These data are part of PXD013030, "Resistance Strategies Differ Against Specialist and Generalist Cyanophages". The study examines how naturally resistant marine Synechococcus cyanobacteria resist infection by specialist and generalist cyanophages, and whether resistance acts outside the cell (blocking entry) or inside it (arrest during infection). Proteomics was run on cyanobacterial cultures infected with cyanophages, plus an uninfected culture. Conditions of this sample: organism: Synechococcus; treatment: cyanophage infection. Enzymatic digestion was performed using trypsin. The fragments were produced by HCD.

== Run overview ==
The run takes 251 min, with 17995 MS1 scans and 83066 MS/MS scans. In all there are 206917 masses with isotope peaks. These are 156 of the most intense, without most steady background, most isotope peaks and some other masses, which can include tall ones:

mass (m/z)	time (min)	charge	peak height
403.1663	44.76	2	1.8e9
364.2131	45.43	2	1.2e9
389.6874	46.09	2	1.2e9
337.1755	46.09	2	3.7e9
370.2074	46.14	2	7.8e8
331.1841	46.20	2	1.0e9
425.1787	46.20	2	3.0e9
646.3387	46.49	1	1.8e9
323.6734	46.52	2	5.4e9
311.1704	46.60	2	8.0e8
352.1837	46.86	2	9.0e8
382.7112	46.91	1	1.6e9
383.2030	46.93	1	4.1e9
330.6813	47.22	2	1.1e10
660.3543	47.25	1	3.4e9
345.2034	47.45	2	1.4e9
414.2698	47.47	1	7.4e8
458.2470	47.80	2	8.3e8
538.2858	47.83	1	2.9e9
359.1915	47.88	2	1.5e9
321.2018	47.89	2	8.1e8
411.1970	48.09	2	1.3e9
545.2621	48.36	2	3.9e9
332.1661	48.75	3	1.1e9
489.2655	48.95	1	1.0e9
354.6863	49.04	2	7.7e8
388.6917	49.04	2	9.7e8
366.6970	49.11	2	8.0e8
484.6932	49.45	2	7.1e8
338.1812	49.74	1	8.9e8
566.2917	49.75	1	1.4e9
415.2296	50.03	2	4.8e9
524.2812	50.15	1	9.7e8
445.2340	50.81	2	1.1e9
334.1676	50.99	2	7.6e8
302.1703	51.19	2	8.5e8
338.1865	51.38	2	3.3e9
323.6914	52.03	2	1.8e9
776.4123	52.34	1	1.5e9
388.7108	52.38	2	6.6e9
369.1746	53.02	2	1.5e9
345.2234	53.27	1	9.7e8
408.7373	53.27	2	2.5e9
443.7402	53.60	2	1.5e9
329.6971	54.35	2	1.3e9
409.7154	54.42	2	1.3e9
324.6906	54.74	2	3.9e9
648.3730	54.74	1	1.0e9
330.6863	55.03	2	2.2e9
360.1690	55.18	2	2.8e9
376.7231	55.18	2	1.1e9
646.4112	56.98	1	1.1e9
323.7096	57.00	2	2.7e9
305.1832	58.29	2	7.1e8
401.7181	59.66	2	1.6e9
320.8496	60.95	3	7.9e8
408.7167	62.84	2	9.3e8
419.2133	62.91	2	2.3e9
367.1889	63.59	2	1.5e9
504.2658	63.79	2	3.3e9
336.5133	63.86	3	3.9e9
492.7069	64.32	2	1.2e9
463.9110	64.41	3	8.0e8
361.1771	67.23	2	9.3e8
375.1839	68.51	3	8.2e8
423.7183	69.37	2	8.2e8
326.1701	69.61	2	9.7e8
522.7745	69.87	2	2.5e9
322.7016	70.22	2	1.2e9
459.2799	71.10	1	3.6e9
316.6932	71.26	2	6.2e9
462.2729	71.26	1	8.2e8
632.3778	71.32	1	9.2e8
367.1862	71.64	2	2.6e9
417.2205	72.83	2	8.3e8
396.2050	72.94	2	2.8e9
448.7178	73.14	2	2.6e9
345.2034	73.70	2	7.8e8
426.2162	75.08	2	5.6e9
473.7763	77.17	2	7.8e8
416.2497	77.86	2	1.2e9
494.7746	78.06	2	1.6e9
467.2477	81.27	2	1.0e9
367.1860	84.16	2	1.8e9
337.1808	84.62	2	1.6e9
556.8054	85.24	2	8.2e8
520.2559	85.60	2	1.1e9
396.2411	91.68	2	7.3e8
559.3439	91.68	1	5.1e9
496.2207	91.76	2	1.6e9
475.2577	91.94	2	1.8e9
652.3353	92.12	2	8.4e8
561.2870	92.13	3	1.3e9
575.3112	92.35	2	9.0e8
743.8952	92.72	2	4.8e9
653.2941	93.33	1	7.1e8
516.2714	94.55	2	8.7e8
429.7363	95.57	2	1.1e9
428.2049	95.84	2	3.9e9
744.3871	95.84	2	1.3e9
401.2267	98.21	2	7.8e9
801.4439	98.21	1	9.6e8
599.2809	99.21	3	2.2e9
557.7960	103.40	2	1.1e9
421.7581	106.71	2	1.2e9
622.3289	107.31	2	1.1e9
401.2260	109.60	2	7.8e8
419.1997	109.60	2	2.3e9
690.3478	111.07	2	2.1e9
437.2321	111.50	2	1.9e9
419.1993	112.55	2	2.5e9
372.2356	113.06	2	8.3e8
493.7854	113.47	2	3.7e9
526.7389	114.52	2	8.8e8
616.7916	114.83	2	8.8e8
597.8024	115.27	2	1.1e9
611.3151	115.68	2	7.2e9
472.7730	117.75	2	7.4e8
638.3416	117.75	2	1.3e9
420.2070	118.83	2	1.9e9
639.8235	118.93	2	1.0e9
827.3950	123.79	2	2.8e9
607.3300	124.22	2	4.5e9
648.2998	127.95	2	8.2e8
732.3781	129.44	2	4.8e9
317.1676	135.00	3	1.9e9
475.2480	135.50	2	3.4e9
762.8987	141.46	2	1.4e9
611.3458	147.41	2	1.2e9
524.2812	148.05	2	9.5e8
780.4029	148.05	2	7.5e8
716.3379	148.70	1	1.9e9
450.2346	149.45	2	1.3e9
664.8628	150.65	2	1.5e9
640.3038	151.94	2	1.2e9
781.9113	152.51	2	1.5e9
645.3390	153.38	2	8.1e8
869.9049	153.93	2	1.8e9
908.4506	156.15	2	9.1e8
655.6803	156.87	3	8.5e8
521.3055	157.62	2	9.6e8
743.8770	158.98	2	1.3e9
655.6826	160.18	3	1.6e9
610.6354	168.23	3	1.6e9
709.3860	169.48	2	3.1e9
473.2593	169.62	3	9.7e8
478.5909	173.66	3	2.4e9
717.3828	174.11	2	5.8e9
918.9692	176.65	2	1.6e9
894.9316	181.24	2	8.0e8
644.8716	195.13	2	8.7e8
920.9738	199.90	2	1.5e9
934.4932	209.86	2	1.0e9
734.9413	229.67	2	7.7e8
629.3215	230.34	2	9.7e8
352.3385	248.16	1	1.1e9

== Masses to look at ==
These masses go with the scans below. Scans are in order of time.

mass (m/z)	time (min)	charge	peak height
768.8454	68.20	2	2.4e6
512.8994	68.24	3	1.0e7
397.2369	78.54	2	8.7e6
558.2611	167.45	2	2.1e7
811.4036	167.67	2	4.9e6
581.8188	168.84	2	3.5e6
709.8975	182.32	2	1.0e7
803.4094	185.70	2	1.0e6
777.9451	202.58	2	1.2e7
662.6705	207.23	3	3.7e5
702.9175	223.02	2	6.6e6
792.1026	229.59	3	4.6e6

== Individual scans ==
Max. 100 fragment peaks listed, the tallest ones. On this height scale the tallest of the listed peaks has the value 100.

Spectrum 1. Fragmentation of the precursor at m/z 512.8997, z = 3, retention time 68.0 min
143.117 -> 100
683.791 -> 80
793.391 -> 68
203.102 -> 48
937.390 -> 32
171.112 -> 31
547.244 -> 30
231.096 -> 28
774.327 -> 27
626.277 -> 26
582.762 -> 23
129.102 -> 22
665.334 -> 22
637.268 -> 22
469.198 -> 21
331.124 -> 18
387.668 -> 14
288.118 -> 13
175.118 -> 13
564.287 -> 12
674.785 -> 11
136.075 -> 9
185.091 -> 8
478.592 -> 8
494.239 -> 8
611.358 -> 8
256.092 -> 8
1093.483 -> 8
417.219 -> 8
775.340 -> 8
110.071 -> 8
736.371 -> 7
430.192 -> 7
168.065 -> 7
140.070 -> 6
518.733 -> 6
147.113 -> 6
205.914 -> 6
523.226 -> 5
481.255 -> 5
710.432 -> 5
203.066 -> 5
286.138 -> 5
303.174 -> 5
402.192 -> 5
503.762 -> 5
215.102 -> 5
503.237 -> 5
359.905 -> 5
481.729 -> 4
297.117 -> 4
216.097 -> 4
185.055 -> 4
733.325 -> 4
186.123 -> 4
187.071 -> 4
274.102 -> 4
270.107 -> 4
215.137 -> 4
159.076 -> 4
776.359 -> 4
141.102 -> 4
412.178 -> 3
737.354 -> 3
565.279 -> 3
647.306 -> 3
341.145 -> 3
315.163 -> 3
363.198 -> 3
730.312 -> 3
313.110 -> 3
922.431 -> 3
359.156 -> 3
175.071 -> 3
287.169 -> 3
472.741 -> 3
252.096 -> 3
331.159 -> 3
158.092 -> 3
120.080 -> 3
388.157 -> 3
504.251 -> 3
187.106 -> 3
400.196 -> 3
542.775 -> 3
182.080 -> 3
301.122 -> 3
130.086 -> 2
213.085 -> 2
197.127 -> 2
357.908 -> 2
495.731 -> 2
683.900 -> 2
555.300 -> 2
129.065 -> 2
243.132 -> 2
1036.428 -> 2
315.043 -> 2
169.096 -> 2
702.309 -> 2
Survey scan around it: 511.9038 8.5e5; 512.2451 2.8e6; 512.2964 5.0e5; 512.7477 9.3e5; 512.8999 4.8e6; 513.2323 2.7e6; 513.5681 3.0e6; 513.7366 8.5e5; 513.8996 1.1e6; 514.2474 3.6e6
Candidates:
1. AVDSAGVYHNC(cam)STR | 99%
Interpreted peaks: [(175.118, "y1"), (363.198, "y3"), (523.226, "y4"), (637.268, "y5"), (774.327, "y6"), (387.668, "y6 2+"), (937.390, "y7"), (469.198, "y7 2+"), (518.733, "y8 2+"), (1093.483, "y9"), (547.244, "y9 2+"), (582.762, "y10 2+"), (626.277, "y11 2+"), (683.791, "y12 2+"), (733.325, "y13 2+"), (171.112, "b2"), (286.138, "b3"), (158.092, "y1-NH3"), (674.785, "y12-H2O 2+"), (143.117, "a2"), (129.065, "internal AG"), (159.076, "internal SA"), (175.071, "internal DS-CO"), (185.055, "internal DS-H2O"), (187.106, "internal VD-CO"), (203.066, "internal DS"), (215.102, "internal VD"), (216.097, "internal SAG"), (256.092, "internal DSA-H2O"), (274.102, "internal DSA"), (315.163, "internal SAGV"), (331.124, "internal DSAG"), (400.196, "internal VYH"), (110.071, "H immonium"), (136.075, "Y immonium")]

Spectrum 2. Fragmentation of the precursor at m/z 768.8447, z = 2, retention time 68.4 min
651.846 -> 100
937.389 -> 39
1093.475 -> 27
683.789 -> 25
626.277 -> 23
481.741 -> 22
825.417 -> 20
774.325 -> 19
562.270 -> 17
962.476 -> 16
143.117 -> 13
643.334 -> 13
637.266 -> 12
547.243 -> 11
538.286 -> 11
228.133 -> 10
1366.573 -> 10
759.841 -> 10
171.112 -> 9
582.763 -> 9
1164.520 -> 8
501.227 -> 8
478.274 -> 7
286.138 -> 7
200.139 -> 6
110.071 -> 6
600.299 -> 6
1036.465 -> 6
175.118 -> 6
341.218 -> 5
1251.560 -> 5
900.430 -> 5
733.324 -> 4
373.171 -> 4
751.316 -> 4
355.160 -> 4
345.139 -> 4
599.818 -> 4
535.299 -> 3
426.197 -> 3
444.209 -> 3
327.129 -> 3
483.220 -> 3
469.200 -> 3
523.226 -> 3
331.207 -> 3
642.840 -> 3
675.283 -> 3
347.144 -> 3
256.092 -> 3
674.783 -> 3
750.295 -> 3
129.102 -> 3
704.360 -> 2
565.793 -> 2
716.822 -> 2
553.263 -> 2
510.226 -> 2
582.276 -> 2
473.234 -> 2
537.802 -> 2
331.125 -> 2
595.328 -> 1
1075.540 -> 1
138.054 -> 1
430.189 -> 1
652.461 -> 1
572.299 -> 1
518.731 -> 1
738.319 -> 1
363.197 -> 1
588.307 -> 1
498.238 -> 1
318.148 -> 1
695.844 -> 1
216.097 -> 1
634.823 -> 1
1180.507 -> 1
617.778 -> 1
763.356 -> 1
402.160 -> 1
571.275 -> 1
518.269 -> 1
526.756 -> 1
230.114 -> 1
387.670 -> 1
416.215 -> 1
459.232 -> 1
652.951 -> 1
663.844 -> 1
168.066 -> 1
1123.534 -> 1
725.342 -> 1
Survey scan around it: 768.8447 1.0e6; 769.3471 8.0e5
Same neutral mass as scan 1, at another charge and at about the same time. The peaks in common include that scan's y7 2+, y8 2+, y9, y9 2+, y10 2+, y11 2+, y12 2+ and y13 2+.
Candidates:
1. AVDSAGVYHNC(cam)STR | 99%
Interpreted peaks: [(175.118, "y1"), (363.197, "y3"), (523.226, "y4"), (637.266, "y5"), (774.325, "y6"), (937.389, "y7"), (469.200, "y7 2+"), (1036.465, "y8"), (518.731, "y8 2+"), (1093.475, "y9"), (547.243, "y9 2+"), (1164.520, "y10"), (582.763, "y10 2+"), (1251.560, "y11"), (626.277, "y11 2+"), (1366.573, "y12"), (683.789, "y12 2+"), (733.324, "y13 2+"), (171.112, "b2"), (286.138, "b3"), (373.171, "b4"), (444.209, "b5"), (501.227, "b6"), (600.299, "b7"), (763.356, "b8"), (510.226, "y8-NH3 2+"), (674.783, "y12-H2O 2+"), (675.283, "y12-NH3 2+"), (355.160, "b4-H2O"), (426.197, "b5-H2O"), (483.220, "b6-H2O"), (582.276, "b7-H2O"), (143.117, "a2"), (416.215, "a5"), (473.234, "a6"), (572.299, "a7"), (759.841, "precursor-H2O 2+"), (216.097, "internal SAG"), (228.133, "internal AGV"), (331.125, "internal DSAG"), (110.071, "H immonium")]

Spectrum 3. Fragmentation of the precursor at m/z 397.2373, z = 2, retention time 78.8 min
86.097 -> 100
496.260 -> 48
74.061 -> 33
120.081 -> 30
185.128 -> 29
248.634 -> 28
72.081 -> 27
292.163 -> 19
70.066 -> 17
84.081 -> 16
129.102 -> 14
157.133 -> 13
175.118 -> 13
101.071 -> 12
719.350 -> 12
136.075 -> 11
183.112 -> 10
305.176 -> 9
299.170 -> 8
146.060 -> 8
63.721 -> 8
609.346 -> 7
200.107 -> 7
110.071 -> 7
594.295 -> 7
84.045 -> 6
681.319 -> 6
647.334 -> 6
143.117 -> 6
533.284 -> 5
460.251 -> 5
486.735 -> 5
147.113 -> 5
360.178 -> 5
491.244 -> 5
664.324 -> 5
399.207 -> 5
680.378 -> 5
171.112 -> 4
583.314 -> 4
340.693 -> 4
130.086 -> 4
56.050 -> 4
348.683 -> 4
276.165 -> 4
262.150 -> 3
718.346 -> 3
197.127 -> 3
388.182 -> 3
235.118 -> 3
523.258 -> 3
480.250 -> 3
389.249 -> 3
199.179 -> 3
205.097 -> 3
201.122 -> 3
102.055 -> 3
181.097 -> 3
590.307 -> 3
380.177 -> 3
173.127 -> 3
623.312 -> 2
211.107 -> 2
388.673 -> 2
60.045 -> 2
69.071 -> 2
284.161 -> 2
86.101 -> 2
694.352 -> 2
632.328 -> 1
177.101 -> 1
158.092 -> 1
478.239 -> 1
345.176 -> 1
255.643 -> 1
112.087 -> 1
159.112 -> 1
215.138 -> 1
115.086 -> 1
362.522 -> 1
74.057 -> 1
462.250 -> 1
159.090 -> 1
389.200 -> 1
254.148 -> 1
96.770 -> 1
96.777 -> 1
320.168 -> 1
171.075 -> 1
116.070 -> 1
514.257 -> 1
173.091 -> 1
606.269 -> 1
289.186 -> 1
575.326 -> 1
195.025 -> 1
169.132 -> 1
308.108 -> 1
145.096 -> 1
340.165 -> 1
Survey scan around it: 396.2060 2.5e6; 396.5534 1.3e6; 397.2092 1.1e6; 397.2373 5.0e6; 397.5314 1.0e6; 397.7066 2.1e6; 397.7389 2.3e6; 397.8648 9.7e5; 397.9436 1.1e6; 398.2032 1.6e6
Candidates:
1. LALPHSR | 99%
Interpreted peaks: [(175.118, "y1"), (262.150, "y2"), (399.207, "y3"), (496.260, "y4"), (248.634, "y4 2+"), (609.346, "y5"), (305.176, "y5 2+"), (680.378, "y6"), (340.693, "y6 2+"), (185.128, "b2"), (158.092, "y1-NH3"), (157.133, "a2"), (235.118, "internal PH"), (60.045, "S immonium"), (70.066, "P immonium"), (86.097, "L/I immonium"), (110.071, "H immonium"), (112.087, "R-NH3 immonium")]

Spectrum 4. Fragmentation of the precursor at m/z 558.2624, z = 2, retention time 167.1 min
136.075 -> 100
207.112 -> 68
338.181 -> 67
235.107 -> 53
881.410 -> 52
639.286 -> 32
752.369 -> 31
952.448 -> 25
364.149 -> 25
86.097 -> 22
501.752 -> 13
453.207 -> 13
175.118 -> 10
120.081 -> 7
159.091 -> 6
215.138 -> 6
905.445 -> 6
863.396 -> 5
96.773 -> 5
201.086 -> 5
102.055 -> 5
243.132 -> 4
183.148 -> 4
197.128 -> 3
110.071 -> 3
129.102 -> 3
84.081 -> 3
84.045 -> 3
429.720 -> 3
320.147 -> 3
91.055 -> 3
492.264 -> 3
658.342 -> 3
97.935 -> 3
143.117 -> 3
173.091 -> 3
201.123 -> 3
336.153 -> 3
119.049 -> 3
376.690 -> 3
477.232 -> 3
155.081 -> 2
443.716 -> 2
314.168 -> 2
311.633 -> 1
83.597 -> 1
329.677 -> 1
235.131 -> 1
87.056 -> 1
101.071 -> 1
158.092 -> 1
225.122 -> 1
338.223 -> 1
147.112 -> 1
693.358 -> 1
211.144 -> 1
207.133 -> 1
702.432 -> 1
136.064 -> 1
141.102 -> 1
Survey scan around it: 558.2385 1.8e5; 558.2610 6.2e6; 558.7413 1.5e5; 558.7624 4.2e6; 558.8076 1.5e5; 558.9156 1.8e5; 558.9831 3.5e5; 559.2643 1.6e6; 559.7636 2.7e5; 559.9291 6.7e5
Candidates:
1. YAELWDYR | 99%
Interpreted peaks: [(175.118, "y1"), (338.181, "y2"), (453.207, "y3"), (639.286, "y4"), (320.147, "y4 2+"), (752.369, "y5"), (376.690, "y5 2+"), (881.410, "y6"), (952.448, "y7"), (235.107, "b2"), (364.149, "b3"), (477.232, "b4"), (158.092, "y1-NH3"), (311.633, "y4-NH3 2+"), (863.396, "y6-H2O"), (207.112, "a2"), (336.153, "a3"), (173.091, "internal AE-CO"), (201.086, "internal AE"), (215.138, "internal EL-CO"), (225.122, "internal EL-H2O"), (243.132, "internal EL"), (314.168, "internal AEL"), (84.045, "E-H2O immonium"), (86.097, "L/I immonium"), (102.055, "E immonium"), (136.075, "Y immonium"), (159.091, "W immonium")]

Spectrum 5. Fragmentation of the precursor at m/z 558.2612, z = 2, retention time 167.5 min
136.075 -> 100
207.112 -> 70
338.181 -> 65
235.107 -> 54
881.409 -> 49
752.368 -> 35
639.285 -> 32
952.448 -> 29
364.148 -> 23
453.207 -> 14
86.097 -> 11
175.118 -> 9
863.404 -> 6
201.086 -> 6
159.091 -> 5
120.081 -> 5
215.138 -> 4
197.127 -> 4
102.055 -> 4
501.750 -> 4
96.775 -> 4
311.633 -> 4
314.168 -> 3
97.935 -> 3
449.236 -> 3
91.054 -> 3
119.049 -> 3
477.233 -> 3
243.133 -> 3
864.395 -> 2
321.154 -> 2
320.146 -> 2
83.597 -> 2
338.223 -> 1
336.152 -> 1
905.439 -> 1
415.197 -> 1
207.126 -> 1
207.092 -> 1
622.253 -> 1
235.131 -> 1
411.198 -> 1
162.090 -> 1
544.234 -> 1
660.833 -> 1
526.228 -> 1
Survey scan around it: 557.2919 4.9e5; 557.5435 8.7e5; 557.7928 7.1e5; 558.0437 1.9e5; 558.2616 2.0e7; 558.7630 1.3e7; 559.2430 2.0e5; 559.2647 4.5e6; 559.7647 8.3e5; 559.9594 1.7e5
Same precursor as scan 4 and at about the same time. The peaks in common include that scan's y1, y2, y3, y4, y4 2+, y5, y6 and y7.
Candidates:
1. YAELWDYR | 99%
Interpreted peaks: [(175.118, "y1"), (338.181, "y2"), (453.207, "y3"), (639.285, "y4"), (320.146, "y4 2+"), (752.368, "y5"), (881.409, "y6"), (952.448, "y7"), (235.107, "b2"), (364.148, "b3"), (477.233, "b4"), (321.154, "y2-NH3"), (622.253, "y4-NH3"), (311.633, "y4-NH3 2+"), (863.404, "y6-H2O"), (207.112, "a2"), (336.152, "a3"), (449.236, "a4"), (201.086, "internal AE"), (215.138, "internal EL-CO"), (243.133, "internal EL"), (314.168, "internal AEL"), (415.197, "internal LWD"), (544.234, "internal ELWD"), (86.097, "L/I immonium"), (102.055, "E immonium"), (136.075, "Y immonium"), (159.091, "W immonium")]

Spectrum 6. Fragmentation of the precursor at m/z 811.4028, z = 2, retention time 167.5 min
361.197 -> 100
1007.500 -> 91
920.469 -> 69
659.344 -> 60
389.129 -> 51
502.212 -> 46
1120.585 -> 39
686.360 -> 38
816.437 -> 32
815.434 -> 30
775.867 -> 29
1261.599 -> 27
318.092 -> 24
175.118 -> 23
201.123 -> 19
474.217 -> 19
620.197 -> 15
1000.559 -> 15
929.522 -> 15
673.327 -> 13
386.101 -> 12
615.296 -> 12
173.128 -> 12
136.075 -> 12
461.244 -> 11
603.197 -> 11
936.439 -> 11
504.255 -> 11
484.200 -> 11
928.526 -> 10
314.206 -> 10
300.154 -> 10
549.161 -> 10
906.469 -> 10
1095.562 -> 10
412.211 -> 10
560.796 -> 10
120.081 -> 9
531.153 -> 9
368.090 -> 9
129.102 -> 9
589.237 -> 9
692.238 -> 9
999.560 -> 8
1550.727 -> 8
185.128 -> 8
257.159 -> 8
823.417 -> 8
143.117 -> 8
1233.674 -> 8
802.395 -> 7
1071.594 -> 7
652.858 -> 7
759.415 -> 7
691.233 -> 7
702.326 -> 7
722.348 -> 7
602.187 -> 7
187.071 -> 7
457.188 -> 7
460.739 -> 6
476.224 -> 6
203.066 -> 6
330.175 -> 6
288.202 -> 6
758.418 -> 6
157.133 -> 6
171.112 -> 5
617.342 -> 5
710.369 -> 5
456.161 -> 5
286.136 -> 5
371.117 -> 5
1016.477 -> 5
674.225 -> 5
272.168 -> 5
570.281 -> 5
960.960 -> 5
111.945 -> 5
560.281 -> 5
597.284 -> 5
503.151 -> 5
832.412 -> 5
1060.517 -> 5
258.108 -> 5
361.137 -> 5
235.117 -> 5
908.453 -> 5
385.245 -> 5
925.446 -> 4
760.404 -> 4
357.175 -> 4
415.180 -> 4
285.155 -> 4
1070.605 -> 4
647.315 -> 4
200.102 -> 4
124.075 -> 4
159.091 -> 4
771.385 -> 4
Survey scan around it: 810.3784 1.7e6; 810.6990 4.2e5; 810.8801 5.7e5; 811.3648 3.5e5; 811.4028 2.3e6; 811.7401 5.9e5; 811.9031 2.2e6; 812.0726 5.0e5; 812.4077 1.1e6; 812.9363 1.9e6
Candidates:
1. SDDALISPHPLDWR | 99%
Interpreted peaks: [(175.118, "y1"), (361.197, "y2"), (476.224, "y3"), (686.360, "y5"), (823.417, "y6"), (920.469, "y7"), (460.739, "y7 2+"), (1007.500, "y8"), (504.255, "y8 2+"), (1120.585, "y9"), (560.796, "y9 2+"), (1233.674, "y10"), (617.342, "y10 2+"), (652.858, "y11 2+"), (710.369, "y12 2+"), (203.066, "b2"), (318.092, "b3"), (389.129, "b4"), (502.212, "b5"), (615.296, "b6"), (702.326, "b7"), (936.439, "b9"), (1261.599, "b12"), (371.117, "b4-H2O"), (484.200, "b5-H2O"), (597.284, "b6-H2O"), (361.137, "a4"), (474.217, "a5"), (802.395, "precursor-H2O 2+"), (157.133, "internal AL-CO"), (173.128, "internal IS-CO"), (185.128, "internal AL"), (187.071, "internal DA"), (201.123, "internal IS"), (235.117, "internal PH"), (300.154, "internal DAL"), (314.206, "internal LIS"), (385.245, "internal ALIS"), (415.180, "internal DDAL"), (560.281, "internal PHPLD"), (159.091, "W immonium")]

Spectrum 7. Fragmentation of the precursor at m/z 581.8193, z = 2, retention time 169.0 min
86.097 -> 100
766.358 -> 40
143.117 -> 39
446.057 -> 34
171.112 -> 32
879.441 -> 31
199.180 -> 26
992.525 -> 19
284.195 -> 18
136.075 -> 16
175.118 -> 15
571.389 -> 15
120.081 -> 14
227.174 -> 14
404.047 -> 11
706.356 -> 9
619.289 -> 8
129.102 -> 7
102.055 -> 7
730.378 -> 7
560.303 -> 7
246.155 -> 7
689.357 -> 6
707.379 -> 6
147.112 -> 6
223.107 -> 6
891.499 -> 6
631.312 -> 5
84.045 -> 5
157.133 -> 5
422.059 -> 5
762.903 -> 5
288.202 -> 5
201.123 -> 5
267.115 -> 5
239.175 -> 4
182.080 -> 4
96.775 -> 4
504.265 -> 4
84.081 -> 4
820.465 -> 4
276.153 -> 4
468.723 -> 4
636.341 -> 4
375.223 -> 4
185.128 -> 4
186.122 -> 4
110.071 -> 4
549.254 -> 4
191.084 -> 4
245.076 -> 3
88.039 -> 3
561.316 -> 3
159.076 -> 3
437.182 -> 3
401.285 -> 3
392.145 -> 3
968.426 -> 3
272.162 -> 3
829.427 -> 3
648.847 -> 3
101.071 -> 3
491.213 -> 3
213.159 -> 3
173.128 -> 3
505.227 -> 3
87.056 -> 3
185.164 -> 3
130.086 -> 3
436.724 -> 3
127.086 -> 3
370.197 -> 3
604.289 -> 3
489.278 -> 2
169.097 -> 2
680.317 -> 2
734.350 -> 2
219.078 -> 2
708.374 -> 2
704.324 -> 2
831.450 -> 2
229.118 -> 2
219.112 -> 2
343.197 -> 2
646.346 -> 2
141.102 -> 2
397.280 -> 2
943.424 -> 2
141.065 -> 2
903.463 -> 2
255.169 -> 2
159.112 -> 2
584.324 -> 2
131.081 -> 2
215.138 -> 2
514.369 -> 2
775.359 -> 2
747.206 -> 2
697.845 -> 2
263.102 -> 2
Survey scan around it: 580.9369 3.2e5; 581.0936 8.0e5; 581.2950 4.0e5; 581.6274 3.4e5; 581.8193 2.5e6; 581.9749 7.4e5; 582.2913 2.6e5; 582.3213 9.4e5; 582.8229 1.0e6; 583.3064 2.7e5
Candidates:
1. AVILFDEVEK | 99%
Interpreted peaks: [(147.112, "y1"), (276.153, "y2"), (375.223, "y3"), (504.265, "y4"), (619.289, "y5"), (766.358, "y6"), (879.441, "y7"), (992.525, "y8"), (171.112, "b2"), (284.195, "b3"), (397.280, "b4"), (129.102, "y1-H2O"), (130.086, "y1-NH3"), (143.117, "a2"), (185.164, "internal VI-CO"), (199.180, "internal IL-CO"), (201.123, "internal EV-CO"), (213.159, "internal VI"), (227.174, "internal IL"), (229.118, "internal EV"), (245.076, "internal DE"), (263.102, "internal FD"), (392.145, "internal FDE"), (491.213, "internal FDEV"), (505.227, "internal LFDE"), (84.045, "E-H2O immonium"), (84.081, "K-NH3 immonium"), (86.097, "L/I immonium"), (88.039, "D immonium"), (102.055, "E immonium"), (120.081, "F immonium")]

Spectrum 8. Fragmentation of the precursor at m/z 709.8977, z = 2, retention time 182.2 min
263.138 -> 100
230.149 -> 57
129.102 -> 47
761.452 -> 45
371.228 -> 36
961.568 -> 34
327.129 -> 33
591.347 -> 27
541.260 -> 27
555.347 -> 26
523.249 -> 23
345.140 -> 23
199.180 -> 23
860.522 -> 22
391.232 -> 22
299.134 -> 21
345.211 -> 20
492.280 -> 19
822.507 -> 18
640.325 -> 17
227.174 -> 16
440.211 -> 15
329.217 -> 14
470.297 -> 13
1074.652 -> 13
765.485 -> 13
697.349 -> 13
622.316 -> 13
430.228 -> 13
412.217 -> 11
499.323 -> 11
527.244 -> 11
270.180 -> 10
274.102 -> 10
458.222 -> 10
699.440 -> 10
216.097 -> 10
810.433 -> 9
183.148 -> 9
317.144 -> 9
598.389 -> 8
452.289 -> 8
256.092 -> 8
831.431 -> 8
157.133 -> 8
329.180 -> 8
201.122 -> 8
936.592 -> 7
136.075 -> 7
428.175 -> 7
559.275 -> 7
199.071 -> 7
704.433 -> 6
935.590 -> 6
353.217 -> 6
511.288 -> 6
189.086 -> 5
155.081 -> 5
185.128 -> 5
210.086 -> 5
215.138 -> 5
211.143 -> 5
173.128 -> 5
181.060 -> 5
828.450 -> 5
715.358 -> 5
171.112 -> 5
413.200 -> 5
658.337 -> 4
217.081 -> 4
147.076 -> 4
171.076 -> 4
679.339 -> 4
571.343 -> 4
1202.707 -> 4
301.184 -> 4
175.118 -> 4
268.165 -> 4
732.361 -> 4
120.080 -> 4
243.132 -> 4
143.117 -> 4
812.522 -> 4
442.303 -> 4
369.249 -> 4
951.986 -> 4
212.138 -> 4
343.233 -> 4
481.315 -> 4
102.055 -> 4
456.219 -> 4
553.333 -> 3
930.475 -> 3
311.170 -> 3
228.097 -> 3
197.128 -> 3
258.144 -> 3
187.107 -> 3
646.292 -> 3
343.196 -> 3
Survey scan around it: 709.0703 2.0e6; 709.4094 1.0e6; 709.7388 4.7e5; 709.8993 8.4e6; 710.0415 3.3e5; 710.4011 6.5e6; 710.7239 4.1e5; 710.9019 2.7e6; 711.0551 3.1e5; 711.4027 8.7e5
Candidates:
1. ESGALTVGIVTKPF | 99%
Interpreted peaks: [(263.138, "y2"), (391.232, "y3"), (492.280, "y4"), (591.347, "y5"), (704.433, "y6"), (761.452, "y7"), (860.522, "y8"), (961.568, "y9"), (1074.652, "y10"), (1202.707, "y12"), (217.081, "b2"), (274.102, "b3"), (345.140, "b4"), (458.222, "b5"), (559.275, "b6"), (658.337, "b7"), (715.358, "b8"), (828.450, "b9"), (199.071, "b2-H2O"), (256.092, "b3-H2O"), (327.129, "b4-H2O"), (440.211, "b5-H2O"), (541.260, "b6-H2O"), (640.325, "b7-H2O"), (697.349, "b8-H2O"), (810.433, "b9-H2O"), (102.055, "a1"), (189.086, "a2"), (317.144, "a4"), (430.228, "a5"), (143.117, "internal GI-CO"), (157.133, "internal AL-CO"), (171.112, "internal GI"), (173.128, "internal TV-CO"), (185.128, "internal AL"), (197.128, "internal LT-H2O"), (201.122, "internal TV"), (212.138, "internal TK-H2O"), (215.138, "internal LT"), (216.097, "internal SGA"), (230.149, "internal TK"), (258.144, "internal TVG"), (270.180, "internal VGI"), (329.180, "internal SGAL"), (329.217, "internal VTK"), (343.196, "internal GALT"), (369.249, "internal VGIV"), (371.228, "internal LTVG"), (442.303, "internal IVTK"), (120.080, "F immonium")]

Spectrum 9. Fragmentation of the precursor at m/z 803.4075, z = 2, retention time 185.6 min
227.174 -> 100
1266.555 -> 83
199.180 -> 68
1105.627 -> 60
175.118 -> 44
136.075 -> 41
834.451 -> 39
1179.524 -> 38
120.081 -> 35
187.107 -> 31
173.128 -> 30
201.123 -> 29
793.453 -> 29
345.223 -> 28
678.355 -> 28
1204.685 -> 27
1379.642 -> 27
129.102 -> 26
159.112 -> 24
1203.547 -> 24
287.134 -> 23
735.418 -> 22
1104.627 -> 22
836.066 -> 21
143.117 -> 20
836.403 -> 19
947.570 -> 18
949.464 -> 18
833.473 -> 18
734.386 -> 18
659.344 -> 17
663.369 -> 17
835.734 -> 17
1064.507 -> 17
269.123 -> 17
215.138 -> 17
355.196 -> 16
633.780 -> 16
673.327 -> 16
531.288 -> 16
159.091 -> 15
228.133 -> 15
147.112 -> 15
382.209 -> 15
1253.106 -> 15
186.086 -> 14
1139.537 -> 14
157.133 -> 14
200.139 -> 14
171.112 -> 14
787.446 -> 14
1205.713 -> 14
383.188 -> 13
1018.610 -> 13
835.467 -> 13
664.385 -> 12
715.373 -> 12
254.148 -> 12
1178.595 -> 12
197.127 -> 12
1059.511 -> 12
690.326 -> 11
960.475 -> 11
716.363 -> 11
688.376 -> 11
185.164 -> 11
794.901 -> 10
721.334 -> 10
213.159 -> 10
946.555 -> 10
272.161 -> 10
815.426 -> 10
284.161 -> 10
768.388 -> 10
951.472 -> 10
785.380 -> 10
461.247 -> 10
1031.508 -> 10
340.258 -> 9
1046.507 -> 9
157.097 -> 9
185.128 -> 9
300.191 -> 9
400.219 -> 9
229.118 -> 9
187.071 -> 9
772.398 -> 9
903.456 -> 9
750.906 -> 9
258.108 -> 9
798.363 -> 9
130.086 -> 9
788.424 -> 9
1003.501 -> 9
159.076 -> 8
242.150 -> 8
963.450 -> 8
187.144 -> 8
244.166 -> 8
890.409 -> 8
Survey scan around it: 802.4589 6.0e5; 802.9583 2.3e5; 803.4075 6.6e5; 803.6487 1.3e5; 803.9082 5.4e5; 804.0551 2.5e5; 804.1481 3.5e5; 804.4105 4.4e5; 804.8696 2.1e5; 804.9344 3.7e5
Candidates:
1. ILISN(deam)DDGVFADGIR | 99%
Interpreted peaks: [(175.118, "y1"), (345.223, "y3"), (531.288, "y5"), (678.355, "y6"), (834.451, "y8"), (949.464, "y9"), (1064.507, "y10"), (1179.524, "y11"), (1266.555, "y12"), (633.780, "y12 2+"), (1379.642, "y13"), (690.326, "y13 2+"), (227.174, "b2"), (340.258, "b3"), (199.180, "a2"), (794.901, "precursor-NH3 2+"), (120.081, "F immonium")]

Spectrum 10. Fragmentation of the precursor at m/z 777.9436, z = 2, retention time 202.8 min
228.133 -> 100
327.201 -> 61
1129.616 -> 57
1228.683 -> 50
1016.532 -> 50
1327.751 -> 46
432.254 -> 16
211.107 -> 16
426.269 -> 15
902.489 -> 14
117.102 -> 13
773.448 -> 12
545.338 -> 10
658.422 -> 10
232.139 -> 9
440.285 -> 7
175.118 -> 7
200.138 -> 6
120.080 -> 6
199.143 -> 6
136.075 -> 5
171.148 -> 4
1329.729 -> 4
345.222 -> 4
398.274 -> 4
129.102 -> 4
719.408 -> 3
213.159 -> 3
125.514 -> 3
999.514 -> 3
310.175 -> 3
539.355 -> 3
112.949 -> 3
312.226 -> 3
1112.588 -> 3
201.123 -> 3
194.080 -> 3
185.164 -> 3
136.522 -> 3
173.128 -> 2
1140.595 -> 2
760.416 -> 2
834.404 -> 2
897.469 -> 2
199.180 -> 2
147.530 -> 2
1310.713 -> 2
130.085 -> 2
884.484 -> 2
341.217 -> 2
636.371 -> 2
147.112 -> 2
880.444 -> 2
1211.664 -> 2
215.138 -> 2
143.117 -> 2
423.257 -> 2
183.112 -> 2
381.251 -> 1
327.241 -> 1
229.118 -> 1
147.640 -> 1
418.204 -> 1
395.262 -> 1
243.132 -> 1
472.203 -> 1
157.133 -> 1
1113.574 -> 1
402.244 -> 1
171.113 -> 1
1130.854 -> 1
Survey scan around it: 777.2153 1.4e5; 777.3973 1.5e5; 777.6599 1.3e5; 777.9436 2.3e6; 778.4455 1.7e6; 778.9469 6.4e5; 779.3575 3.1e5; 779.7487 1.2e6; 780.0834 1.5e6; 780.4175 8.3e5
Candidates:
1. VQVVLNEDILSLGR | 99%
Interpreted peaks: [(175.118, "y1"), (232.139, "y2"), (345.222, "y3"), (432.254, "y4"), (545.338, "y5"), (658.422, "y6"), (773.448, "y7"), (902.489, "y8"), (1016.532, "y9"), (1129.616, "y10"), (1228.683, "y11"), (1327.751, "y12"), (228.133, "b2"), (327.201, "b3"), (426.269, "b4"), (539.355, "b5"), (897.469, "b8"), (884.484, "y8-H2O"), (999.514, "y9-NH3"), (1112.588, "y10-NH3"), (1211.664, "y11-NH3"), (719.408, "y13-H2O 2+"), (211.107, "b2-NH3"), (310.175, "b3-NH3"), (636.371, "b6-NH3"), (880.444, "b8-NH3"), (200.138, "a2"), (398.274, "a4"), (143.117, "internal LG-CO"), (171.113, "internal LG"), (171.148, "internal VV-CO"), (173.128, "internal LS-CO"), (183.112, "internal LS-H2O"), (185.164, "internal VL-CO"), (199.143, "internal VV"), (201.123, "internal LS"), (213.159, "internal VL"), (229.118, "internal DI"), (312.226, "internal VVL"), (440.285, "internal QVVL"), (472.203, "internal LNED")]

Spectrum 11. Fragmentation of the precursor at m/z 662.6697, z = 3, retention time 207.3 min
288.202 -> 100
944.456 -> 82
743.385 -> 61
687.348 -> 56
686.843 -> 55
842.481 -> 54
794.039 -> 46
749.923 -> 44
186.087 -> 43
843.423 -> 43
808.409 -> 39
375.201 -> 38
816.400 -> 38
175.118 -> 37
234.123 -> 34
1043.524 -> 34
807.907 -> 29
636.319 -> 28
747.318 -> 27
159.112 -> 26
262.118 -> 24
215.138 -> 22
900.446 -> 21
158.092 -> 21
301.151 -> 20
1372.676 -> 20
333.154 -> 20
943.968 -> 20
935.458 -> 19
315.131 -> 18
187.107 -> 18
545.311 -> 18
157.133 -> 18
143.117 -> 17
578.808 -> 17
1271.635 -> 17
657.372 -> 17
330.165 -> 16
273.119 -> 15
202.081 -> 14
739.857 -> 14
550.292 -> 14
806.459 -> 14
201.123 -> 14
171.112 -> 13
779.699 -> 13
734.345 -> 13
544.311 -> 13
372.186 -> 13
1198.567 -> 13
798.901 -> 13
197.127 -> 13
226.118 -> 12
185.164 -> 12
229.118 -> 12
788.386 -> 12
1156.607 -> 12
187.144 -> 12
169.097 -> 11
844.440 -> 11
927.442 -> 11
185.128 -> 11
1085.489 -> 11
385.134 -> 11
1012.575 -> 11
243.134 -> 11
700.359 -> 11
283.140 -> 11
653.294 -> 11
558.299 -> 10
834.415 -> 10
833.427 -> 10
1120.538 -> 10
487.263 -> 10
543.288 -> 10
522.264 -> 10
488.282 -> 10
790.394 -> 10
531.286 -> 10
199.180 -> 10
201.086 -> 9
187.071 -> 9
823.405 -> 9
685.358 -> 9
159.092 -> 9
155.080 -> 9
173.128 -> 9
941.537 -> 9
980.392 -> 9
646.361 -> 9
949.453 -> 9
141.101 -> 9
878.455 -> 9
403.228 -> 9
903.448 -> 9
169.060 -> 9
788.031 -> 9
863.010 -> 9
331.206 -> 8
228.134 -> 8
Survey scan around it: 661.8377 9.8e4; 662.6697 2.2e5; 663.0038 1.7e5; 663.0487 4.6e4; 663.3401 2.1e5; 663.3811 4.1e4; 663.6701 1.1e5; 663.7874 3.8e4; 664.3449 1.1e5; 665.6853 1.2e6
Candidates:
1. VSNAELTDLVQEHFDLR | 99%
Interpreted peaks: [(175.118, "y1"), (288.202, "y2"), (403.228, "y3"), (550.292, "y4"), (687.348, "y5"), (816.400, "y6"), (944.456, "y7"), (1043.524, "y8"), (522.264, "y8 2+"), (1156.607, "y9"), (578.808, "y9 2+"), (1271.635, "y10"), (636.319, "y10 2+"), (1372.676, "y11"), (686.843, "y11 2+"), (743.385, "y12 2+"), (807.907, "y13 2+"), (843.423, "y14 2+"), (900.446, "y15 2+"), (943.968, "y16 2+"), (187.107, "b2"), (301.151, "b3"), (372.186, "b4"), (158.092, "y1-NH3"), (798.901, "y13-H2O 2+"), (834.415, "y14-H2O 2+"), (935.458, "y16-NH3 2+"), (169.097, "b2-H2O"), (283.140, "b3-H2O"), (159.112, "a2"), (186.087, "internal NA"), (187.144, "internal LT-CO"), (197.127, "internal LT-H2O"), (201.086, "internal AE"), (201.123, "internal DL-CO"), (202.081, "internal SN"), (215.138, "internal LT"), (228.134, "internal VQ"), (229.118, "internal DL"), (243.134, "internal EL"), (273.119, "internal SNA"), (315.131, "internal NAE"), (330.165, "internal LTD"), (808.409, "y13 2+ isotope")]

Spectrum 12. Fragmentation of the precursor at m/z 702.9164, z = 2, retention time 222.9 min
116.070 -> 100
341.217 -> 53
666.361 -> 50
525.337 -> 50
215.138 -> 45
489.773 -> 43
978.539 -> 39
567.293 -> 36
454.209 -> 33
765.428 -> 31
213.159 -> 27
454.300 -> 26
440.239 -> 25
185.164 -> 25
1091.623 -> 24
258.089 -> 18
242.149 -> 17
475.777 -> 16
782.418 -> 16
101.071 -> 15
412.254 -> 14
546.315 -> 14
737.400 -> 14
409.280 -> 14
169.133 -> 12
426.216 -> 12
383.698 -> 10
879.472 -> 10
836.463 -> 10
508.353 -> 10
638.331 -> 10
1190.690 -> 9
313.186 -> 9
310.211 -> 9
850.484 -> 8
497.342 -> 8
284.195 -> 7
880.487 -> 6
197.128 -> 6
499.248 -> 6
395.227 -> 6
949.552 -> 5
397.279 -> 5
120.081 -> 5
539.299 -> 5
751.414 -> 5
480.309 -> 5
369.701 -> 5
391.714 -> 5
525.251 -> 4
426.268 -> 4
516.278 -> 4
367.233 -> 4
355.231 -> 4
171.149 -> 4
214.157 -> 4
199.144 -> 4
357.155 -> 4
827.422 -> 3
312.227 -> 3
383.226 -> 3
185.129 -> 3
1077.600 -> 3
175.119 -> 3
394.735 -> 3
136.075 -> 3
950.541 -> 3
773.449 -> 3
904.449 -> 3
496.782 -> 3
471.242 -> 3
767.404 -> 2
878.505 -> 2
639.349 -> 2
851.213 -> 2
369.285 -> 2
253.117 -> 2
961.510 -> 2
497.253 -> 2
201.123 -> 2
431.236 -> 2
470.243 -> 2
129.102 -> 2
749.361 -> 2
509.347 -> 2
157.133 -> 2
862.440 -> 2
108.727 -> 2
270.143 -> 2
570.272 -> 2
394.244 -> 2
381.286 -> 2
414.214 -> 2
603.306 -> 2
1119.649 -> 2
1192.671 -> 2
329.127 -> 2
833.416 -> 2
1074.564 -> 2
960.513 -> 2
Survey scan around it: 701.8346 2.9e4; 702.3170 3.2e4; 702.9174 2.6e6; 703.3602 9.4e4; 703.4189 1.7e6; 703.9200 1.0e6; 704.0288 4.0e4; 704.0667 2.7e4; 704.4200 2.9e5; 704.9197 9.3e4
Candidates:
1. VIQLAPC(cam)PVLVVP | 99%
Interpreted peaks: [(116.070, "y1"), (215.138, "y2"), (880.487, "y8"), (1192.671, "y11"), (213.159, "b2"), (341.217, "b3"), (454.300, "b4"), (525.337, "b5"), (782.418, "b7"), (879.472, "b8"), (978.539, "b9"), (1091.623, "b10"), (1190.690, "b11"), (197.128, "y2-H2O"), (409.280, "y4-H2O"), (862.440, "b8-NH3"), (961.510, "b9-NH3"), (185.164, "a2"), (497.342, "a5"), (950.541, "a9"), (157.133, "internal LA-CO"), (171.149, "internal VV-CO"), (185.129, "internal LA"), (199.144, "internal VV"), (242.149, "internal IQ"), (258.089, "internal PC(cam)"), (310.211, "internal PVL"), (312.227, "internal VLV"), (313.186, "internal QLA"), (329.127, "internal APC(cam)"), (355.231, "internal IQL"), (357.155, "internal C(cam)PV"), (426.268, "internal IQLA"), (454.209, "internal PC(cam)PV"), (470.243, "internal C(cam)PVL"), (567.293, "internal PC(cam)PVL"), (666.361, "internal PC(cam)PVLV"), (101.071, "Q immonium")]

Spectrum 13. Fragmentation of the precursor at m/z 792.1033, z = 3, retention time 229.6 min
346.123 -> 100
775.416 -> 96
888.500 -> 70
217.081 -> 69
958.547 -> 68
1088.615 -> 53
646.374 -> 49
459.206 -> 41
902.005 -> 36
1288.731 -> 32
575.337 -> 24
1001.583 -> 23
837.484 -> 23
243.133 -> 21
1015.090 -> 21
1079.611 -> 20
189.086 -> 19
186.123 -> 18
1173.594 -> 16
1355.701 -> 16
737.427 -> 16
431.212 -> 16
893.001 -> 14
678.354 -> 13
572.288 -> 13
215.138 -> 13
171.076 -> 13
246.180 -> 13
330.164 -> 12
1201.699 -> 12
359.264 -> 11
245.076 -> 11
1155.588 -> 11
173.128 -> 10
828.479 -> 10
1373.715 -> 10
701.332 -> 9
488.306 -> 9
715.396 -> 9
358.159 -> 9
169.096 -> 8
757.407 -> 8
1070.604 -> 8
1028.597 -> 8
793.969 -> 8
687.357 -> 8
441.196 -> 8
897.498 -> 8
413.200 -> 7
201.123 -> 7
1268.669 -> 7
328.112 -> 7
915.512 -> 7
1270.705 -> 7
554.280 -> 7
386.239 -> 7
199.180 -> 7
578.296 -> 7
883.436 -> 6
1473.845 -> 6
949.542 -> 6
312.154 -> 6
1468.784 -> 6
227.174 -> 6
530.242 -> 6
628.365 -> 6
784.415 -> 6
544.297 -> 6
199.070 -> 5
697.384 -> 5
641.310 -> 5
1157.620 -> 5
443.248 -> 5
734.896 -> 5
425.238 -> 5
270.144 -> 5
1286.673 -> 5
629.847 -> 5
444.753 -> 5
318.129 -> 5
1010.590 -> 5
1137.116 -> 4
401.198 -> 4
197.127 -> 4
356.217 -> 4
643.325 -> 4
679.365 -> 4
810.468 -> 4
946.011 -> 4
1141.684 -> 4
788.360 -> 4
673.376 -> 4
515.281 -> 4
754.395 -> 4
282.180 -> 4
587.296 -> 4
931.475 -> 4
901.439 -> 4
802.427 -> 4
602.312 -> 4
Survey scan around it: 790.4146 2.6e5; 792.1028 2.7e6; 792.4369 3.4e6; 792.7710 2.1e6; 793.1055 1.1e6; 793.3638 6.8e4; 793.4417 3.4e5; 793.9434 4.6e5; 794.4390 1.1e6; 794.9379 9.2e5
Candidates:
1. TDEILESLK(cam)SLSLLEASELVK | 75%
2. other | 25%
Interpreted peaks: [(246.180, "y2"), (359.264, "y3"), (488.306, "y4"), (575.337, "y5"), (646.374, "y6"), (775.416, "y7"), (888.500, "y8"), (444.753, "y8 2+"), (1001.583, "y9"), (1088.615, "y10"), (1201.699, "y11"), (1288.731, "y12"), (1473.845, "y13"), (737.427, "y13 2+"), (793.969, "y14 2+"), (837.484, "y15 2+"), (902.005, "y16 2+"), (958.547, "y17 2+"), (1015.090, "y18 2+"), (1079.611, "y19 2+"), (1137.116, "y20 2+"), (217.081, "b2"), (346.123, "b3"), (459.206, "b4"), (572.288, "b5"), (701.332, "b6"), (788.360, "b7"), (901.439, "b8"), (1173.594, "b10"), (587.296, "b10 2+"), (1286.673, "b11"), (1373.715, "b12"), (687.357, "b12 2+"), (628.365, "y6-H2O"), (757.407, "y7-H2O"), (1070.604, "y10-H2O"), (828.479, "y15-H2O 2+"), (893.001, "y16-H2O 2+"), (949.542, "y17-H2O 2+"), (199.070, "b2-H2O"), (328.112, "b3-H2O"), (441.196, "b4-H2O"), (554.280, "b5-H2O"), (883.436, "b8-H2O"), (1155.588, "b10-H2O"), (578.296, "b10-H2O 2+"), (1268.669, "b11-H2O"), (1355.701, "b12-H2O"), (678.354, "b12-H2O 2+"), (1468.784, "b13-H2O"), (734.896, "b13-H2O 2+"), (189.086, "a2"), (318.129, "a3"), (431.212, "a4"), (544.297, "a5"), (173.128, "internal SL-CO"), (199.180, "internal IL-CO"), (201.123, "internal SL"), (215.138, "internal EI-CO"), (227.174, "internal IL"), (243.133, "internal EI"), (245.076, "internal DE"), (312.154, "internal LES-H2O"), (330.164, "internal LES"), (356.217, "internal EIL"), (358.159, "internal DEI"), (386.239, "internal SLK(cam)"), (401.198, "internal LEAS"), (443.248, "internal ILES"), (515.281, "internal ESLK(cam)")]

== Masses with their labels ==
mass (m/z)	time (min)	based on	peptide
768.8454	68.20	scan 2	AVDSAGVYHNC(cam)STR
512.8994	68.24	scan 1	AVDSAGVYHNC(cam)STR
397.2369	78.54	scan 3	LALPHSR
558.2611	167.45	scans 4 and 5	YAELWDYR
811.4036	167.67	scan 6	SDDALISPHPLDWR
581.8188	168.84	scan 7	AVILFDEVEK
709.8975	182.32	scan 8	ESGALTVGIVTKPF
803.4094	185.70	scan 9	ILISN(deam)DDGVFADGIR
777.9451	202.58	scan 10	VQVVLNEDILSLGR
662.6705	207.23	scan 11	VSNAELTDLVQEHFDLR
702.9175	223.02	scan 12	VIQLAPC(cam)PVLVVP
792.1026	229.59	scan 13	TDEILESLK(cam)SLSLLEASELVK (uncertain)